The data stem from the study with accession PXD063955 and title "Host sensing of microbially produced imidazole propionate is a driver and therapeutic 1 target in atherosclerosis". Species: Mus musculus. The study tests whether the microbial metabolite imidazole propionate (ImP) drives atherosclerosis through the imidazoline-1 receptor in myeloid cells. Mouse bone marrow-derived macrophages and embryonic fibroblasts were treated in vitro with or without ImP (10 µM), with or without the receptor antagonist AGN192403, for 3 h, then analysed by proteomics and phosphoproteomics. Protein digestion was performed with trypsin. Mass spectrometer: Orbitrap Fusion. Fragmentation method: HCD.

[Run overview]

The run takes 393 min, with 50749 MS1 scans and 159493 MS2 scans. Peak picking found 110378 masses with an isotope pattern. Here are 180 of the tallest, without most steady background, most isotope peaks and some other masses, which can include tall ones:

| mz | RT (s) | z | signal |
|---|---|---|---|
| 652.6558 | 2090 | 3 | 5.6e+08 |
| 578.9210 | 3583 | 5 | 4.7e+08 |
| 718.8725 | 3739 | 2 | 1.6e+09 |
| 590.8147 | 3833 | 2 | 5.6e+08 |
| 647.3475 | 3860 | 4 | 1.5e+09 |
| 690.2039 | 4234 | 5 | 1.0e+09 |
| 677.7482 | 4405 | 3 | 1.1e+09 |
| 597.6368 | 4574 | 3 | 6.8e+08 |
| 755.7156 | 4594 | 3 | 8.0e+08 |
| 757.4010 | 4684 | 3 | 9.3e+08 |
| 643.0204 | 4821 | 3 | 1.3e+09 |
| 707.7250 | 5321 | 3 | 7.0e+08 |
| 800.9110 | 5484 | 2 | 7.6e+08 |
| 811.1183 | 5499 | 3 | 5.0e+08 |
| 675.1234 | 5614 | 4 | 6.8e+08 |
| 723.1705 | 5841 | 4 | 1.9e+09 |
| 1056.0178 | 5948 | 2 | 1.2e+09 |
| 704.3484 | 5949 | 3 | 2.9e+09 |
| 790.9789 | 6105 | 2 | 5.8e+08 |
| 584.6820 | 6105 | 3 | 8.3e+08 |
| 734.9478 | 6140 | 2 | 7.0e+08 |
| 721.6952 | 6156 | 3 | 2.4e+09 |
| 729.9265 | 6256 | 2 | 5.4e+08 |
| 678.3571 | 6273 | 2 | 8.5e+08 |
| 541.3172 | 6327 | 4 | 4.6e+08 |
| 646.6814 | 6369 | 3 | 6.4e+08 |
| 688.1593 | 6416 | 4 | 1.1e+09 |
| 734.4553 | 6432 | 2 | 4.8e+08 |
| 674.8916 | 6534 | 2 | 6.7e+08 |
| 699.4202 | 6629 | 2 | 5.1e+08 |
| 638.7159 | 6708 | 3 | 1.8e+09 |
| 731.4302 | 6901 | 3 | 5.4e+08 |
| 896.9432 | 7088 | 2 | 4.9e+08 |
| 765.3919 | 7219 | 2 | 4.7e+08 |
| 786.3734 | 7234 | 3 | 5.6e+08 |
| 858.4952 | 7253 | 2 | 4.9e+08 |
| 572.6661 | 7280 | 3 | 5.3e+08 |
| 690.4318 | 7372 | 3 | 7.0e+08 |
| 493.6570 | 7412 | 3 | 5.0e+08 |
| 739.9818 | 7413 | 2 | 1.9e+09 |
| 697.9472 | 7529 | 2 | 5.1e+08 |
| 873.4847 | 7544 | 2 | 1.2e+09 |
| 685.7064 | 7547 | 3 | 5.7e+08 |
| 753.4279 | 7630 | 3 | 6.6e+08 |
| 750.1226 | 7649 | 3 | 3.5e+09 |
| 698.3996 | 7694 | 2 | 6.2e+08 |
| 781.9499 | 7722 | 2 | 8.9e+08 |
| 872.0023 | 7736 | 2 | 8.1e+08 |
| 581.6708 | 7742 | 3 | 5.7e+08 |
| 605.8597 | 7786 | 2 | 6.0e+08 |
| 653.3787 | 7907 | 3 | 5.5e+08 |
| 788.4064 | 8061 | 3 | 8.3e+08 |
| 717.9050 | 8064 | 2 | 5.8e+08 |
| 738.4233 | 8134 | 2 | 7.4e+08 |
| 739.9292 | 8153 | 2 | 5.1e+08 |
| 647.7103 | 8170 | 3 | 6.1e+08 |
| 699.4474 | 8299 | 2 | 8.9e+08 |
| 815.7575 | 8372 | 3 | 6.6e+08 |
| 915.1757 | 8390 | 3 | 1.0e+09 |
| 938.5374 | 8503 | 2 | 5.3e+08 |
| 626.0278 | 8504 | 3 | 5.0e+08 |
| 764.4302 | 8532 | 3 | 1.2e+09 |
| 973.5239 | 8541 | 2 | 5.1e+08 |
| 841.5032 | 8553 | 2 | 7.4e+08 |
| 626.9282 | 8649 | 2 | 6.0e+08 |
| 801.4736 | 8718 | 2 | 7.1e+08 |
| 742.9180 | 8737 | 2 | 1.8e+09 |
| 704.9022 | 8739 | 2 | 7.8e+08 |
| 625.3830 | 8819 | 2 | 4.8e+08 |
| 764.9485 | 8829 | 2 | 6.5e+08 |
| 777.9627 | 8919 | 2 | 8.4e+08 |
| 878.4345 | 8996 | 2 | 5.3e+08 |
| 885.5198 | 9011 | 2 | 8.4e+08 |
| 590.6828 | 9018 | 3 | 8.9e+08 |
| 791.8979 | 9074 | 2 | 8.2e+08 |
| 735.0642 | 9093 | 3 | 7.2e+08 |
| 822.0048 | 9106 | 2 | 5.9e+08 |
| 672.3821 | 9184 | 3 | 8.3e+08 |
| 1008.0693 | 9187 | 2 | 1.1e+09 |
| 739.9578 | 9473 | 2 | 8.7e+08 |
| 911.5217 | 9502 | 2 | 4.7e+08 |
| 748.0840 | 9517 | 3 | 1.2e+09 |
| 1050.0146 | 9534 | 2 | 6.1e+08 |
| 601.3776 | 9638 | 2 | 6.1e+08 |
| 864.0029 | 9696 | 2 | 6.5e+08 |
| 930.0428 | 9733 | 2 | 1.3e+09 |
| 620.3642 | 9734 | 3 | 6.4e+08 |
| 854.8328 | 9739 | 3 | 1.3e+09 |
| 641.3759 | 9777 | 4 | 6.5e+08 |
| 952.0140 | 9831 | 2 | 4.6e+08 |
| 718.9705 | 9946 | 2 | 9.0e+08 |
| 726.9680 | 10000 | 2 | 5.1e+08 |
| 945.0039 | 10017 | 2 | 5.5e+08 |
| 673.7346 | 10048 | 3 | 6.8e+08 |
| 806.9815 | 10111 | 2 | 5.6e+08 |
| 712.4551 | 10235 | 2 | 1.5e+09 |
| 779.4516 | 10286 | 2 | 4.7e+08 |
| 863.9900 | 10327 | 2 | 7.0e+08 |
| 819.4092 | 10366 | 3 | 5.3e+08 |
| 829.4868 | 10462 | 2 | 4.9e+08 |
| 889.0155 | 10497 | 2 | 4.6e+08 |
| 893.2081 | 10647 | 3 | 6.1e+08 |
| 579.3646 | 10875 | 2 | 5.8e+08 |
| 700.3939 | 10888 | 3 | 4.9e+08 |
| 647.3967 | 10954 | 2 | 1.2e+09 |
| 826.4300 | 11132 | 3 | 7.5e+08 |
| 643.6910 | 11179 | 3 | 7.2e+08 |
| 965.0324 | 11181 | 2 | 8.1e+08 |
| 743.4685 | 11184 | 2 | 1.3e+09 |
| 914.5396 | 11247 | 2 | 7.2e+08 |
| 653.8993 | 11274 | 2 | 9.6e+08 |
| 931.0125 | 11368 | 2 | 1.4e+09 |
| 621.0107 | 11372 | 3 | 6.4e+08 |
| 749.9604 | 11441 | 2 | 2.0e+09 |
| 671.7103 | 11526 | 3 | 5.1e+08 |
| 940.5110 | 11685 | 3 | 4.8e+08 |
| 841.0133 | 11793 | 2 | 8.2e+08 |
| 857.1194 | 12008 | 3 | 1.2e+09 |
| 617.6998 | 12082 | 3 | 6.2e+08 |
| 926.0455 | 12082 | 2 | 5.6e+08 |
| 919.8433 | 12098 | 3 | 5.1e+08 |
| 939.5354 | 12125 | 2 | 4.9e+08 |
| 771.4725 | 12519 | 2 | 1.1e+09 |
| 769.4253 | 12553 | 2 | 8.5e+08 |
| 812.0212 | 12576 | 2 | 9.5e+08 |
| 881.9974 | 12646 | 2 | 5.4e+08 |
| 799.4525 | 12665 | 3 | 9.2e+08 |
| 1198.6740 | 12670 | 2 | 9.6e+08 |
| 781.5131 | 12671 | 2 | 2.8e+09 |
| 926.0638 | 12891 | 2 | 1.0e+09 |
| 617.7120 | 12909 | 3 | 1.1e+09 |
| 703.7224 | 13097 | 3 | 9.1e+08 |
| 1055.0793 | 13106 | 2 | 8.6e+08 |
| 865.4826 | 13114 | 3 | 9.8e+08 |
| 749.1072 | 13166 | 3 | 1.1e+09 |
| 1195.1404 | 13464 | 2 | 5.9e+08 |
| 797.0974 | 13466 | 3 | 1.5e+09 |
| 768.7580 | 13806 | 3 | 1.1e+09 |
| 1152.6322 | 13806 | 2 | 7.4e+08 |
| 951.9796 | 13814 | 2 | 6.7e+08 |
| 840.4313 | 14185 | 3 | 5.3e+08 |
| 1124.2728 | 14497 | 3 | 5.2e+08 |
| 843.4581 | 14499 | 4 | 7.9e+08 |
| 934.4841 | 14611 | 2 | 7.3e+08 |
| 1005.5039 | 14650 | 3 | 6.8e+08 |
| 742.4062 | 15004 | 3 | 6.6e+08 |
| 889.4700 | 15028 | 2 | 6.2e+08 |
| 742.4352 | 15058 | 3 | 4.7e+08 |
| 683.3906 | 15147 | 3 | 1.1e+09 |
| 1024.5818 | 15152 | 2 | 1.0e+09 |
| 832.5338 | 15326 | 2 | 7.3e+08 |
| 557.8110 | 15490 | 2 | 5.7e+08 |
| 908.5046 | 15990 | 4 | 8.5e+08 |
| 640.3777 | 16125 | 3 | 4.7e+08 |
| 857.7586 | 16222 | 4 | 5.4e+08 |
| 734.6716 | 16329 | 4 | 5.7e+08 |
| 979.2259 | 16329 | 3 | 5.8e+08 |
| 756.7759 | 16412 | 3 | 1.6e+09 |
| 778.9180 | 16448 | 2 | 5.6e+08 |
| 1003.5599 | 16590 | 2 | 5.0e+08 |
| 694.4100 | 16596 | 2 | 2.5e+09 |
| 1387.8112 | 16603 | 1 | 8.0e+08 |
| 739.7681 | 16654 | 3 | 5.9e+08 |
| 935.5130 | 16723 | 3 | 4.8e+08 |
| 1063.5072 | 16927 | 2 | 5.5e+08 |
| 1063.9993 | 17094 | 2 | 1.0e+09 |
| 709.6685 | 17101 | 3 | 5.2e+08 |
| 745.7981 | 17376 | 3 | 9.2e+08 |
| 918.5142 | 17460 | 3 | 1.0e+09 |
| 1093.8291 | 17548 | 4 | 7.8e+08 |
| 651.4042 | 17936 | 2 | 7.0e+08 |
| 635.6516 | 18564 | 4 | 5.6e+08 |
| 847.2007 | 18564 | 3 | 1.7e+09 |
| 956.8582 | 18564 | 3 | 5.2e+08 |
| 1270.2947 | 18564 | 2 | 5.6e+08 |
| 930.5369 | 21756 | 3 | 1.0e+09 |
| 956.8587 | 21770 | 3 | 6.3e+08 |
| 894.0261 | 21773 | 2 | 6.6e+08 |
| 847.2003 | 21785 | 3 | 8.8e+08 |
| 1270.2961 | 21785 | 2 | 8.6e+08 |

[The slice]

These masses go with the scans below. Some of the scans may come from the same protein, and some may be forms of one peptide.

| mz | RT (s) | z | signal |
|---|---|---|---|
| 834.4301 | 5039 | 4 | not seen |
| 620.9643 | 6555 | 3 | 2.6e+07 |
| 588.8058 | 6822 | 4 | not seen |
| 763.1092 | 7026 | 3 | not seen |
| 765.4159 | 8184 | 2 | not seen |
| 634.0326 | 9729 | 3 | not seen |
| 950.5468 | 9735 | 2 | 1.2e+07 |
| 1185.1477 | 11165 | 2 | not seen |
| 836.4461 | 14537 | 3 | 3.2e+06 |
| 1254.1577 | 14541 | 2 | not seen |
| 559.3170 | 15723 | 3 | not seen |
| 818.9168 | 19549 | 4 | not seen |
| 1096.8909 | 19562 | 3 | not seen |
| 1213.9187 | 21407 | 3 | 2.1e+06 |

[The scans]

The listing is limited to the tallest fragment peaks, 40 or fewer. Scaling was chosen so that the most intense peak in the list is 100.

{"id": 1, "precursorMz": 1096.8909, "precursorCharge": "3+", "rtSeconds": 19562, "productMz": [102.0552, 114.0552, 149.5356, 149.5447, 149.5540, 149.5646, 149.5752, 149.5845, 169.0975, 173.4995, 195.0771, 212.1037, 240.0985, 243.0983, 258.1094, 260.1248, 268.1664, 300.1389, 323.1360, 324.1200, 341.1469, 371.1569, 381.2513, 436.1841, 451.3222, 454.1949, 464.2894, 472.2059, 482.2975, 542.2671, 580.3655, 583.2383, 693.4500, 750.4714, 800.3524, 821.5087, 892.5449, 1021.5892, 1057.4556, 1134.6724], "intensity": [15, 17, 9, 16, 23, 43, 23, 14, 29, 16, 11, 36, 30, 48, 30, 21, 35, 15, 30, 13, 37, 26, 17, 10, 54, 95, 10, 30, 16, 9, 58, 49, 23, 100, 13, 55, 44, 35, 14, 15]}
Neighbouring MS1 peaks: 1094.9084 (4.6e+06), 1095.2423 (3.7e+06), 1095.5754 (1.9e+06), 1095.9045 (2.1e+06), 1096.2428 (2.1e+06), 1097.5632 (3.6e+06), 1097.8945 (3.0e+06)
Peptide call: [Acetyl]-AEQTEPAVITPAM[Oxidation]LEEEEQLEAAGLEK[TMTpro] - probable, 90%
Source protein: Lymphocyte-specific helicase (Hells, Q60848)
Assignments: immonium E at 102.06 | b1 at 114.06 | internal PA at 169.10 | internal EQ-H2O at 240.10 | b2 at 243.10 | internal EQ at 258.11 | internal PAV at 268.17 | b3 at 371.16 | internal PAVI at 381.25 | y1 at 451.32 | b4-H2O at 454.19 | b4 at 472.21 | internal PAVIT at 482.30 | y2 at 580.37 | b5-H2O at 583.24 | y3 at 693.45 | y4 at 750.47 | y5 at 821.51 | y6 at 892.54 | y7 at 1021.59 | y8 at 1134.67

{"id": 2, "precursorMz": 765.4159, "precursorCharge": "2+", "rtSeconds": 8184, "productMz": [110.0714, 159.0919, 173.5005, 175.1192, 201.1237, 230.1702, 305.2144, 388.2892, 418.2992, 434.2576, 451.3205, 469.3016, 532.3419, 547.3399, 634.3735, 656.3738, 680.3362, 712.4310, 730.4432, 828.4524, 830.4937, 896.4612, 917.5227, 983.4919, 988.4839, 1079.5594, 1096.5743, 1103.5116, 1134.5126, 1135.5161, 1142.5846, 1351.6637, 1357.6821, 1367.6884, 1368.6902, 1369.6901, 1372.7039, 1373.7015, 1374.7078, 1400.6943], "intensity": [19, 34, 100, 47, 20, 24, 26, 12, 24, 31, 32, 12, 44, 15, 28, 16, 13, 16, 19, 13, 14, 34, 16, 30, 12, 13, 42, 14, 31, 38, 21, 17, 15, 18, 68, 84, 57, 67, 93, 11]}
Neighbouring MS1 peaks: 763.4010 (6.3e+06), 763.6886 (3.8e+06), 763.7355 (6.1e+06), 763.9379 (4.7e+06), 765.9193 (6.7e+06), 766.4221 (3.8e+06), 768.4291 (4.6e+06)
Peptide call: [TMTpro]-ELSPVSFQYR - confident, 99%
Source protein: RWD domain-containing protein 4 (Rwdd4, Q9CPR1)
Assignments: y1 at 175.12 | intact tag at 305.21 | b1 at 434.26 | b2 at 547.34 | b3 at 634.37 | b5 at 830.49 | y7 at 896.46 | b6 at 917.52 | y8 at 983.49 | y9-NH3 at 1079.56 | y9 at 1096.57

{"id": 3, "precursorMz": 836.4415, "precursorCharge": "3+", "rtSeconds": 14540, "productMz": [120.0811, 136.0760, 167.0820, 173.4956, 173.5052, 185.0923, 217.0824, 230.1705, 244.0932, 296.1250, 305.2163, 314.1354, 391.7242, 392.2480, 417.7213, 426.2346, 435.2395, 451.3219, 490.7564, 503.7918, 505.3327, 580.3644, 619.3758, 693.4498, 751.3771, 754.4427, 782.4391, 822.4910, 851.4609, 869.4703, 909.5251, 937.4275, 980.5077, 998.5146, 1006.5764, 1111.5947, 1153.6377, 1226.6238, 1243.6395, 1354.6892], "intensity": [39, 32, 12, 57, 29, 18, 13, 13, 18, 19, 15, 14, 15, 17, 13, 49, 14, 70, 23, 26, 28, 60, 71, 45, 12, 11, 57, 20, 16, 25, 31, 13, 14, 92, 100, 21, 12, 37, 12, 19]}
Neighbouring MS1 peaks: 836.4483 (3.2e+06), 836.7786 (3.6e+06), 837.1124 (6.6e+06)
Peptide call: [TMTpro]-SINYSELDQFPSELEK[TMTpro] - confident, 99%
Source protein: Lymphocyte-specific helicase (Hells, Q60848)
Assignments: immonium F at 120.08 | immonium Y at 136.08 | internal PS-H2O at 167.08 | internal PS at 185.09 | internal SE at 217.08 | internal DQ at 244.09 | internal PSE-H2O at 296.13 | intact tag at 305.22 | internal PSE at 314.14 | b1 at 392.25 | y1 at 451.32 | y6++ at 503.79 | b2 at 505.33 | y2 at 580.36 | b3 at 619.38 | y3 at 693.45 | a4 at 754.44 | b4 at 782.44 | y4 at 822.49 | b5-H2O at 851.46 | b5 at 869.47 | y5 at 909.53 | b6-H2O at 980.51 | b6 at 998.51 | y6 at 1006.58 | b7 at 1111.59 | y7 at 1153.64 | b8 at 1226.62 | b9 at 1354.69

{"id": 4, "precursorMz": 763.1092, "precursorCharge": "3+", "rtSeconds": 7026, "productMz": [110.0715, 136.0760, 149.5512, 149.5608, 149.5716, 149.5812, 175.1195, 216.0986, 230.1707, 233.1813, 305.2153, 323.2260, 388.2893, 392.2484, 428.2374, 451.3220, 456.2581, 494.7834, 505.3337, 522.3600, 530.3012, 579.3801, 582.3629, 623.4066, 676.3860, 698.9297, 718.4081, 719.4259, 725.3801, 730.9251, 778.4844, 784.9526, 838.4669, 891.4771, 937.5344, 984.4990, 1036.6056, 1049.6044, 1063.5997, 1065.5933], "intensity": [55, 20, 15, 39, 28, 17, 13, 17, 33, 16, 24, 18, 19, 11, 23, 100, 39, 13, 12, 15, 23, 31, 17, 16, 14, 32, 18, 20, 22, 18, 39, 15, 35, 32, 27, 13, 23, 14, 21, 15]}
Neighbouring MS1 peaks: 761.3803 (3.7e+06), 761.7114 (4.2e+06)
Peptide call: [TMTpro]-SLVDGN[Deamidated]GEK[TMTpro]PVMK[TMTpro] - confident, 98%
Source protein: Lymphocyte-specific helicase (Hells, Q60848)
Assignments: intact tag at 305.22 | b1 at 392.25 | y1 at 451.32 | b2 at 505.33 | y2 at 582.36 | y7++ at 698.93 | b4 at 719.43 | y4 at 778.48 | y9++ at 784.95 | b6 at 891.48

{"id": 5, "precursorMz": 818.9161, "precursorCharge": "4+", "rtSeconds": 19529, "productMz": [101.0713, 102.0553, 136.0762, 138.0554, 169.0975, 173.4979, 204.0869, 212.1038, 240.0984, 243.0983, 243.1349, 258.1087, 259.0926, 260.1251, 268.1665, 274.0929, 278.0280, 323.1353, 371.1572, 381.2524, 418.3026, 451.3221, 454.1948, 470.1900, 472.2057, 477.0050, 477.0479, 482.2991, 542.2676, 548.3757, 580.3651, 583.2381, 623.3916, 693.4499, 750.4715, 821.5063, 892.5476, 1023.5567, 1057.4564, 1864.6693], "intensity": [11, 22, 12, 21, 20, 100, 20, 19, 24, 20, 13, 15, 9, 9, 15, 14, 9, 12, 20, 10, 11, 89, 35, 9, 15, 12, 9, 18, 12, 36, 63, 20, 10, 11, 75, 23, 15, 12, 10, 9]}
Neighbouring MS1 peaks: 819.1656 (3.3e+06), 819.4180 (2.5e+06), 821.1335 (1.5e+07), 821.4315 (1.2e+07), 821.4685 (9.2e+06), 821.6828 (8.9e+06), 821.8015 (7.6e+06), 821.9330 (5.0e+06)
Compared with scan 1, this peptide measures about 16.02 Da lighter. The peaks in common include scan 1's b3, b4, y1, y2, y3, y4, y5 and y6.
Peptide call: [Acetyl]-AEQTEPAVITPAMLEEEEQLEAAGLEK[TMTpro] - probable, 90%
Source protein: Lymphocyte-specific helicase (Hells, Q60848)
Assignments: immonium Q at 101.07 | immonium E at 102.06 | internal PA at 169.10 | internal EQ-H2O at 240.10 | b2 at 243.10 | internal LE at 243.13 | internal EQ at 258.11 | internal EE at 259.09 | internal PAV at 268.17 | b3 at 371.16 | internal PAVI at 381.25 | y1 at 451.32 | b4-H2O at 454.19 | b4 at 472.21 | internal PAVIT at 482.30 | internal PAMLE at 542.27 | y2 at 580.37 | b5-H2O at 583.24 | y3 at 693.45 | y4 at 750.47 | y5 at 821.51 | y6 at 892.55

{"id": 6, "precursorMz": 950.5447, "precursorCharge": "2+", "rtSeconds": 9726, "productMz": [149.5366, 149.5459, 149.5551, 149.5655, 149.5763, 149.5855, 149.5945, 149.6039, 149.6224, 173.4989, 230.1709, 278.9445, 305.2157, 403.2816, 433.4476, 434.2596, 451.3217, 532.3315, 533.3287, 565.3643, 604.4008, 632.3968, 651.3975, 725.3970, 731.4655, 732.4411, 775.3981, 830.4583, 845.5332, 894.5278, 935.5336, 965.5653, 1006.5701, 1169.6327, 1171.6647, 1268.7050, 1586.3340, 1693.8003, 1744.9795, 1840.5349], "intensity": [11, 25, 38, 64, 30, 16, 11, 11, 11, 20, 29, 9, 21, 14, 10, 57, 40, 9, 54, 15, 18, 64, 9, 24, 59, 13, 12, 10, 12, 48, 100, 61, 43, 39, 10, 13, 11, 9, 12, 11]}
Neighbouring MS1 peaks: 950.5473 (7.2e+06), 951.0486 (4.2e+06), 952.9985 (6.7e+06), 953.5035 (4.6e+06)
Peptide call: [TMTpro]-EVVVYAPLC[Carbamidomethyl]NK[TMTpro] - confident, 99%
Source protein: Lymphocyte-specific helicase (Hells, Q60848)
Assignments: intact tag at 305.22 | b1 at 434.26 | y1 at 451.32 | b2 at 533.33 | y2 at 565.36 | a3 at 604.40 | b3 at 632.40 | y3 at 725.40 | b4 at 731.47 | b5 at 894.53 | y5 at 935.53 | b6 at 965.57 | y6 at 1006.57 | y7 at 1169.63 | y8 at 1268.71

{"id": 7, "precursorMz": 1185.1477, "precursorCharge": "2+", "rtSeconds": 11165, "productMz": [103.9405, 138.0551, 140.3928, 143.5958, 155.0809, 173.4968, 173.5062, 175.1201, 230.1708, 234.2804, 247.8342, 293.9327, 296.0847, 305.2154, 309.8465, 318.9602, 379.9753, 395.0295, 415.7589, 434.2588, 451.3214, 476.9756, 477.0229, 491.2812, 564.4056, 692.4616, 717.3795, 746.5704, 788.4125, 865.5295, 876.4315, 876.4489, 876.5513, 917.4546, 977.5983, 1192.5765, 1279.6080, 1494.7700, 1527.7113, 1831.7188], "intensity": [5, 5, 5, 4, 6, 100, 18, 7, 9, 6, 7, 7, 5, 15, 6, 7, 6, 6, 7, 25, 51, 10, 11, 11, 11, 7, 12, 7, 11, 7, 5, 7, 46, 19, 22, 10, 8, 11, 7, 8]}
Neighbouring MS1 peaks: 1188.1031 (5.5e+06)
Peptide call: [TMTpro]-EGPEAEFQSLTPSQIK[TMTpro] - confident, 99%
Source protein: Uncharacterized protein C1orf198 homolog (Q8C3W1)
Assignments: internal GP at 155.08 | intact tag at 305.22 | b1 at 434.26 | y1 at 451.32 | b2 at 491.28 | y2 at 564.41 | y3 at 692.46 | b4 at 717.38 | b5 at 788.41 | y5 at 876.55 | b6 at 917.45 | y6 at 977.60 | b8 at 1192.58 | b9 at 1279.61

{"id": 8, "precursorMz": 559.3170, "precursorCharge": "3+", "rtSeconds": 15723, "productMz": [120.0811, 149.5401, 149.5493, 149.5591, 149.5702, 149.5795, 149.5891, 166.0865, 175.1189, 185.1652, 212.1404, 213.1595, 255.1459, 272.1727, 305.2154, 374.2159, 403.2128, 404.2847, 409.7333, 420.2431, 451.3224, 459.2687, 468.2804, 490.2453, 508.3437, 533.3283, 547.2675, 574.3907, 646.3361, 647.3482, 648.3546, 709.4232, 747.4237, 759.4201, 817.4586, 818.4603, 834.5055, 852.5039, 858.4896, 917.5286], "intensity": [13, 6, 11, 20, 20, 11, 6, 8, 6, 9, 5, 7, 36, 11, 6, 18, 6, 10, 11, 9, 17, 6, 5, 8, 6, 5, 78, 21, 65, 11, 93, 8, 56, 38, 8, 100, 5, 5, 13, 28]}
Peptide call: [TMTpro]-DLDVAVLVGSMPR - confident, 99%
Source protein: Malate dehydrogenase, cytoplasmic (Mdh1, P14152)
Assignments: y1 at 175.12 | internal VL-CO at 185.17 | internal VL at 213.16 | y2-NH3 at 255.15 | y2 at 272.17 | intact tag at 305.22 | y3 at 403.21 | b1 at 420.24 | y4 at 490.25 | b2 at 533.33 | y5 at 547.27 | y6 at 646.34 | b3 at 648.35 | b4 at 747.42 | y7 at 759.42 | b5 at 818.46 | y8 at 858.49 | b6 at 917.53

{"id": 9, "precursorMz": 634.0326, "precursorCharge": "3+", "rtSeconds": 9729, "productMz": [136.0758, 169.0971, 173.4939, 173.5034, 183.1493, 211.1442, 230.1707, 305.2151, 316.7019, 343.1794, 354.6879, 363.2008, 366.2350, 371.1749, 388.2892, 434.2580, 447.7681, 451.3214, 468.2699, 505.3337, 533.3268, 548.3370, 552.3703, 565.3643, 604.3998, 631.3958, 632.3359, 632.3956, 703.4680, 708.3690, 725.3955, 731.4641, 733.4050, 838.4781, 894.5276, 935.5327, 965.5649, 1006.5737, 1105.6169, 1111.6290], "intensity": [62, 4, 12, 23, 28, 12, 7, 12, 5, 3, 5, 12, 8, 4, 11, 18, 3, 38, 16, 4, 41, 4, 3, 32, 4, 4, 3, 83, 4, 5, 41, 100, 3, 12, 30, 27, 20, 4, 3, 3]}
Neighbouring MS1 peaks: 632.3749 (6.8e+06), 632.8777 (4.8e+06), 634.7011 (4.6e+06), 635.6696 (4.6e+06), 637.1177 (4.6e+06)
The same neutral mass as scan 6, at another charge and at about the same time. Shared peaks include that scan's b4, b5, b6, y1, y2, y3, y5 and y6.
Peptide call: [TMTpro]-EVVVYAPLC[Carbamidomethyl]NK[TMTpro] - confident, 99%
Source protein: Lymphocyte-specific helicase (Hells, Q60848)
Assignments: immonium Y at 136.08 | internal AP at 169.10 | internal PL-CO at 183.15 | internal PL at 211.14 | intact tag at 305.22 | y3-NH3++ at 354.69 | y3++ at 363.20 | internal PLC[Carbamidomethyl] at 371.17 | b1 at 434.26 | y1 at 451.32 | y5++ at 468.27 | a2 at 505.33 | b2 at 533.33 | y2-NH3 at 548.34 | y2 at 565.36 | a3 at 604.40 | b3 at 632.40 | a4 at 703.47 | y3-NH3 at 708.37 | y3 at 725.40 | b4 at 731.46 | y4 at 838.48 | b5 at 894.53 | y5 at 935.53 | b6 at 965.56 | y6 at 1006.57

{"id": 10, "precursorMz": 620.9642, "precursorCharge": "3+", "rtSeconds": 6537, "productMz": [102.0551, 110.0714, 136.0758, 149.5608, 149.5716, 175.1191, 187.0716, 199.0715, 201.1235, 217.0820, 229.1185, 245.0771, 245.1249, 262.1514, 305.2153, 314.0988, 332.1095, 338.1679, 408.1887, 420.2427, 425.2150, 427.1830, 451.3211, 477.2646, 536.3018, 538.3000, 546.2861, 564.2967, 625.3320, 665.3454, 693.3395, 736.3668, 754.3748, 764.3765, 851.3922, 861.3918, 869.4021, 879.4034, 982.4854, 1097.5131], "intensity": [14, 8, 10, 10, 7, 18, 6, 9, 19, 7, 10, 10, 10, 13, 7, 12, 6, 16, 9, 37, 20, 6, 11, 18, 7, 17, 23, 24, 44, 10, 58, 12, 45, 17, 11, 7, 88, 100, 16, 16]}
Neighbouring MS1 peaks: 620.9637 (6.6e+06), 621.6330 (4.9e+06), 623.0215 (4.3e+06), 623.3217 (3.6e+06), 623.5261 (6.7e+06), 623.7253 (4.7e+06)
Peptide call: not identified

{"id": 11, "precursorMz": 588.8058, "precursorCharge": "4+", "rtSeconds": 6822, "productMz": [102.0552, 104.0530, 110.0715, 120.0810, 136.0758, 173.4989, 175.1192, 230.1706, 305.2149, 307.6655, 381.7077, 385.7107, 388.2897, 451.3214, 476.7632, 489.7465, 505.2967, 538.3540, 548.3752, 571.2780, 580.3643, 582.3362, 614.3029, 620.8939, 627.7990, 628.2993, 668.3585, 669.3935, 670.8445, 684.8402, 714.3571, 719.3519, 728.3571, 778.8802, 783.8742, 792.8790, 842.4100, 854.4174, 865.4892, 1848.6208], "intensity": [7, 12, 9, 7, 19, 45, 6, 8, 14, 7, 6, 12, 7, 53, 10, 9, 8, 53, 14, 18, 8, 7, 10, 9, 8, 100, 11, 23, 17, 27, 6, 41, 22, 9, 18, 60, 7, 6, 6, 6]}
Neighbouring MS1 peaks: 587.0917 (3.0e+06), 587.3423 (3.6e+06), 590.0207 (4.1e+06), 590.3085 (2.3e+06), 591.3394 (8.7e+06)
Peptide call: [TMTpro]-GREDESYNISEVMSK[TMTpro] - confident, 99%
Source protein: Lymphocyte-specific helicase (Hells, Q60848)
Assignments: immonium E at 102.06 | immonium M at 104.05 | immonium Y at 136.08 | intact tag at 305.21 | b4++ at 381.71 | y1 at 451.32 | b6++ at 489.75 | y2 at 538.35 | b7++ at 571.28 | b8++ at 628.30 | y3 at 669.39 | b9++ at 684.84 | b10-H2O++ at 719.35 | b10++ at 728.36 | b11-H2O++ at 783.87 | b11++ at 792.88 | b12++ at 842.41

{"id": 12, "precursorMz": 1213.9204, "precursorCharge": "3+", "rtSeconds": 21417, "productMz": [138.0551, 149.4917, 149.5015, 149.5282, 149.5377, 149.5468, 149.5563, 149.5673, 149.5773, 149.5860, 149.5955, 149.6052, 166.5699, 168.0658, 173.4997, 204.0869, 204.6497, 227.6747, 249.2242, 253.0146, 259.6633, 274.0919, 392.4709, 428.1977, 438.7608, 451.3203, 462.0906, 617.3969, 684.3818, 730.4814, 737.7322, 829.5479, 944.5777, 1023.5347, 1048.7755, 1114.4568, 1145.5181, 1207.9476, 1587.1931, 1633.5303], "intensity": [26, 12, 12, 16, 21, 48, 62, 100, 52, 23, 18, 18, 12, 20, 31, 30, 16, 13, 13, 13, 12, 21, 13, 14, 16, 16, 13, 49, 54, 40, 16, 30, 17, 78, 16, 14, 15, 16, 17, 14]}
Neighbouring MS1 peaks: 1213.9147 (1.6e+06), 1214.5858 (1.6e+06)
Peptide call: unidentified

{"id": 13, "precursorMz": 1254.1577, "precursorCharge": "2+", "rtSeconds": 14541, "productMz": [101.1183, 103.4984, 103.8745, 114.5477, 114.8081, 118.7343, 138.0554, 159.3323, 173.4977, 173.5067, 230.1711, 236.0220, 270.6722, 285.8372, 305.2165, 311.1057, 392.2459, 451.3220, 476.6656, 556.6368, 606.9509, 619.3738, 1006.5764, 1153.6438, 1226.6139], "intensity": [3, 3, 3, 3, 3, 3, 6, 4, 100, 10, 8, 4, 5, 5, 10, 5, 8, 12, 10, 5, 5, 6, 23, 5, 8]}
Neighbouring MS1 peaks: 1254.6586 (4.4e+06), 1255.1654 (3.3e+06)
The same neutral mass as scan 3, in a different charge state and at about the same time. Recurring here: scan 3's b1, b3, b8, y1, y6 and y7.
Peptide call: [TMTpro]-SINYSELDQFPSELEK[TMTpro] - probable, 90%
Source protein: Lymphocyte-specific helicase (Hells, Q60848)
Assignments: intact tag at 305.22 | b1 at 392.25 | y1 at 451.32 | b3 at 619.37 | y6 at 1006.58 | y7 at 1153.64 | b8 at 1226.61

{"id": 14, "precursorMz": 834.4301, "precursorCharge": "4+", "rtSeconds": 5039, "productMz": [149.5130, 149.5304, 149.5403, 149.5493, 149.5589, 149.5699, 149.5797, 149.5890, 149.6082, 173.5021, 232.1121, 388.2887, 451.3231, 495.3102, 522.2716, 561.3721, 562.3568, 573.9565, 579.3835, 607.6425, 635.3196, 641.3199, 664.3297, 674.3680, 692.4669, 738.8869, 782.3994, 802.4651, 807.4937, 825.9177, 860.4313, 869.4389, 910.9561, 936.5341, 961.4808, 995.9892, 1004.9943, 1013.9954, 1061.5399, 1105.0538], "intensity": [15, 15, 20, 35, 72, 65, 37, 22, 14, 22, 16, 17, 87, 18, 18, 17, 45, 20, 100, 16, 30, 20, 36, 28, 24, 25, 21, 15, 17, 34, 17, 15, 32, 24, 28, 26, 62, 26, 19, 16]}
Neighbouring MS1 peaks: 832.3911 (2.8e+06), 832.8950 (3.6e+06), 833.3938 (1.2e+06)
Peptide call: [TMTpro]-HK[TMTpro]DNEDESSSTTSLC[Carbamidomethyl]VEDIQK[TMTpro] - confident, 99%
Source protein: Lymphocyte-specific helicase (Hells, Q60848)
Assignments: y1 at 451.32 | b3++ at 495.31 | y2-H2O at 561.37 | y2-NH3 at 562.36 | y2 at 579.38 | b6++ at 674.37 | y3 at 692.47 | b7++ at 738.89 | b8++ at 782.40 | y4 at 807.49 | b9++ at 825.92 | b10-H2O++ at 860.43 | b10++ at 869.44 | b11-H2O++ at 910.96 | y5 at 936.53 | b12-H2O++ at 961.48 | b13-H2O++ at 1004.99 | b13++ at 1014.00 | b14-H2O++ at 1061.54

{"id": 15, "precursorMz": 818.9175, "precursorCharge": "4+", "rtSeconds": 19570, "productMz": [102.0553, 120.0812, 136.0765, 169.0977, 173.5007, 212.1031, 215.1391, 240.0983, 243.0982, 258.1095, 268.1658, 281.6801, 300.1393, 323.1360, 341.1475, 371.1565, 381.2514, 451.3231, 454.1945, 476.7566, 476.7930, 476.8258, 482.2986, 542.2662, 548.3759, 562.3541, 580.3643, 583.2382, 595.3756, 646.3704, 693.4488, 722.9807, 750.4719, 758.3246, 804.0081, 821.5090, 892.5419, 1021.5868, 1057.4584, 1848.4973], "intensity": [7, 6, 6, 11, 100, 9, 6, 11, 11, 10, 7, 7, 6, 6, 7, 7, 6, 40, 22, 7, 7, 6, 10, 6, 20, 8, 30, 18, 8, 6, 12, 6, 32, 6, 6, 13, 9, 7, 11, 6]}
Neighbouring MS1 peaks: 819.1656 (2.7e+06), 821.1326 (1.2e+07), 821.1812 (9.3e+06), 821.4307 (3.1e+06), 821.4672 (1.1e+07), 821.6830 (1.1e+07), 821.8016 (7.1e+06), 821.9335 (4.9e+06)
The same precursor as scan 5. Shared peaks include that scan's b2, b3, y1, y2, y3, y4, y5 and y6.
Peptide call: [Acetyl]-AEQTEPAVITPAMLEEEEQLEAAGLEK[TMTpro] - probable, 90%
Source protein: Lymphocyte-specific helicase (Hells, Q60848)
Assignments: immonium E at 102.06 | internal PA at 169.10 | internal IT at 215.14 | internal EQ-H2O at 240.10 | b2 at 243.10 | internal EQ at 258.11 | internal PAV at 268.17 | y2-H2O++ at 281.68 | internal PAM at 300.14 | b3 at 371.16 | internal PAVI at 381.25 | y1 at 451.32 | b4-H2O at 454.19 | internal PAVIT at 482.30 | internal PAMLE at 542.27 | y2-H2O at 562.35 | y2 at 580.36 | b5-H2O at 583.24 | y3 at 693.45 | y4 at 750.47 | y5 at 821.51 | y6 at 892.54 | y7 at 1021.59

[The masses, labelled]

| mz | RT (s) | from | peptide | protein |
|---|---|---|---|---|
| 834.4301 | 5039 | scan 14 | [TMTpro]-HK[TMTpro]DNEDESSSTTSLC[Carbamidomethyl]VEDIQK[TMTpro] | Hells |
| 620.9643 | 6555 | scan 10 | unlabelled | - |
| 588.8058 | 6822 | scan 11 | [TMTpro]-GREDESYNISEVMSK[TMTpro] | Hells |
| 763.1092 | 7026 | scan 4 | [TMTpro]-SLVDGN[Deamidated]GEK[TMTpro]PVMK[TMTpro] | Hells |
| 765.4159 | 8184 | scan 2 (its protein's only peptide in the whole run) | [TMTpro]-ELSPVSFQYR | Rwdd4 (rests on one peptide) |
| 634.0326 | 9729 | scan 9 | [TMTpro]-EVVVYAPLC[Carbamidomethyl]NK[TMTpro] | Hells |
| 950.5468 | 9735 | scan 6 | [TMTpro]-EVVVYAPLC[Carbamidomethyl]NK[TMTpro] | Hells |
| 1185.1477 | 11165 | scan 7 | [TMTpro]-EGPEAEFQSLTPSQIK[TMTpro] | Uncharacterized protein C1orf198 homolog (Q8C3W1) |
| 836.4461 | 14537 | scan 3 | [TMTpro]-SINYSELDQFPSELEK[TMTpro] | Hells |
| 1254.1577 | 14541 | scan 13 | [TMTpro]-SINYSELDQFPSELEK[TMTpro] | Hells |
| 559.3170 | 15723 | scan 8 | [TMTpro]-DLDVAVLVGSMPR | Mdh1 |
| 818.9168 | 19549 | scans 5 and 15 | [Acetyl]-AEQTEPAVITPAMLEEEEQLEAAGLEK[TMTpro] | Hells |
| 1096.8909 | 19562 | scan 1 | [Acetyl]-AEQTEPAVITPAM[Oxidation]LEEEEQLEAAGLEK[TMTpro] | Hells |
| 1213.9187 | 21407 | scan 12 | unlabelled | - |

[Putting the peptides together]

- Scans 1, 3, 4, 5, 6, 9, 11, 13, 14 and 15: 6 peptides of Lymphocyte-specific helicase (Hells, Q60848). These scans cover residues 2-28, 98-110, 114-128, 138-158, 448-458 and 498-513 of its 821 residues.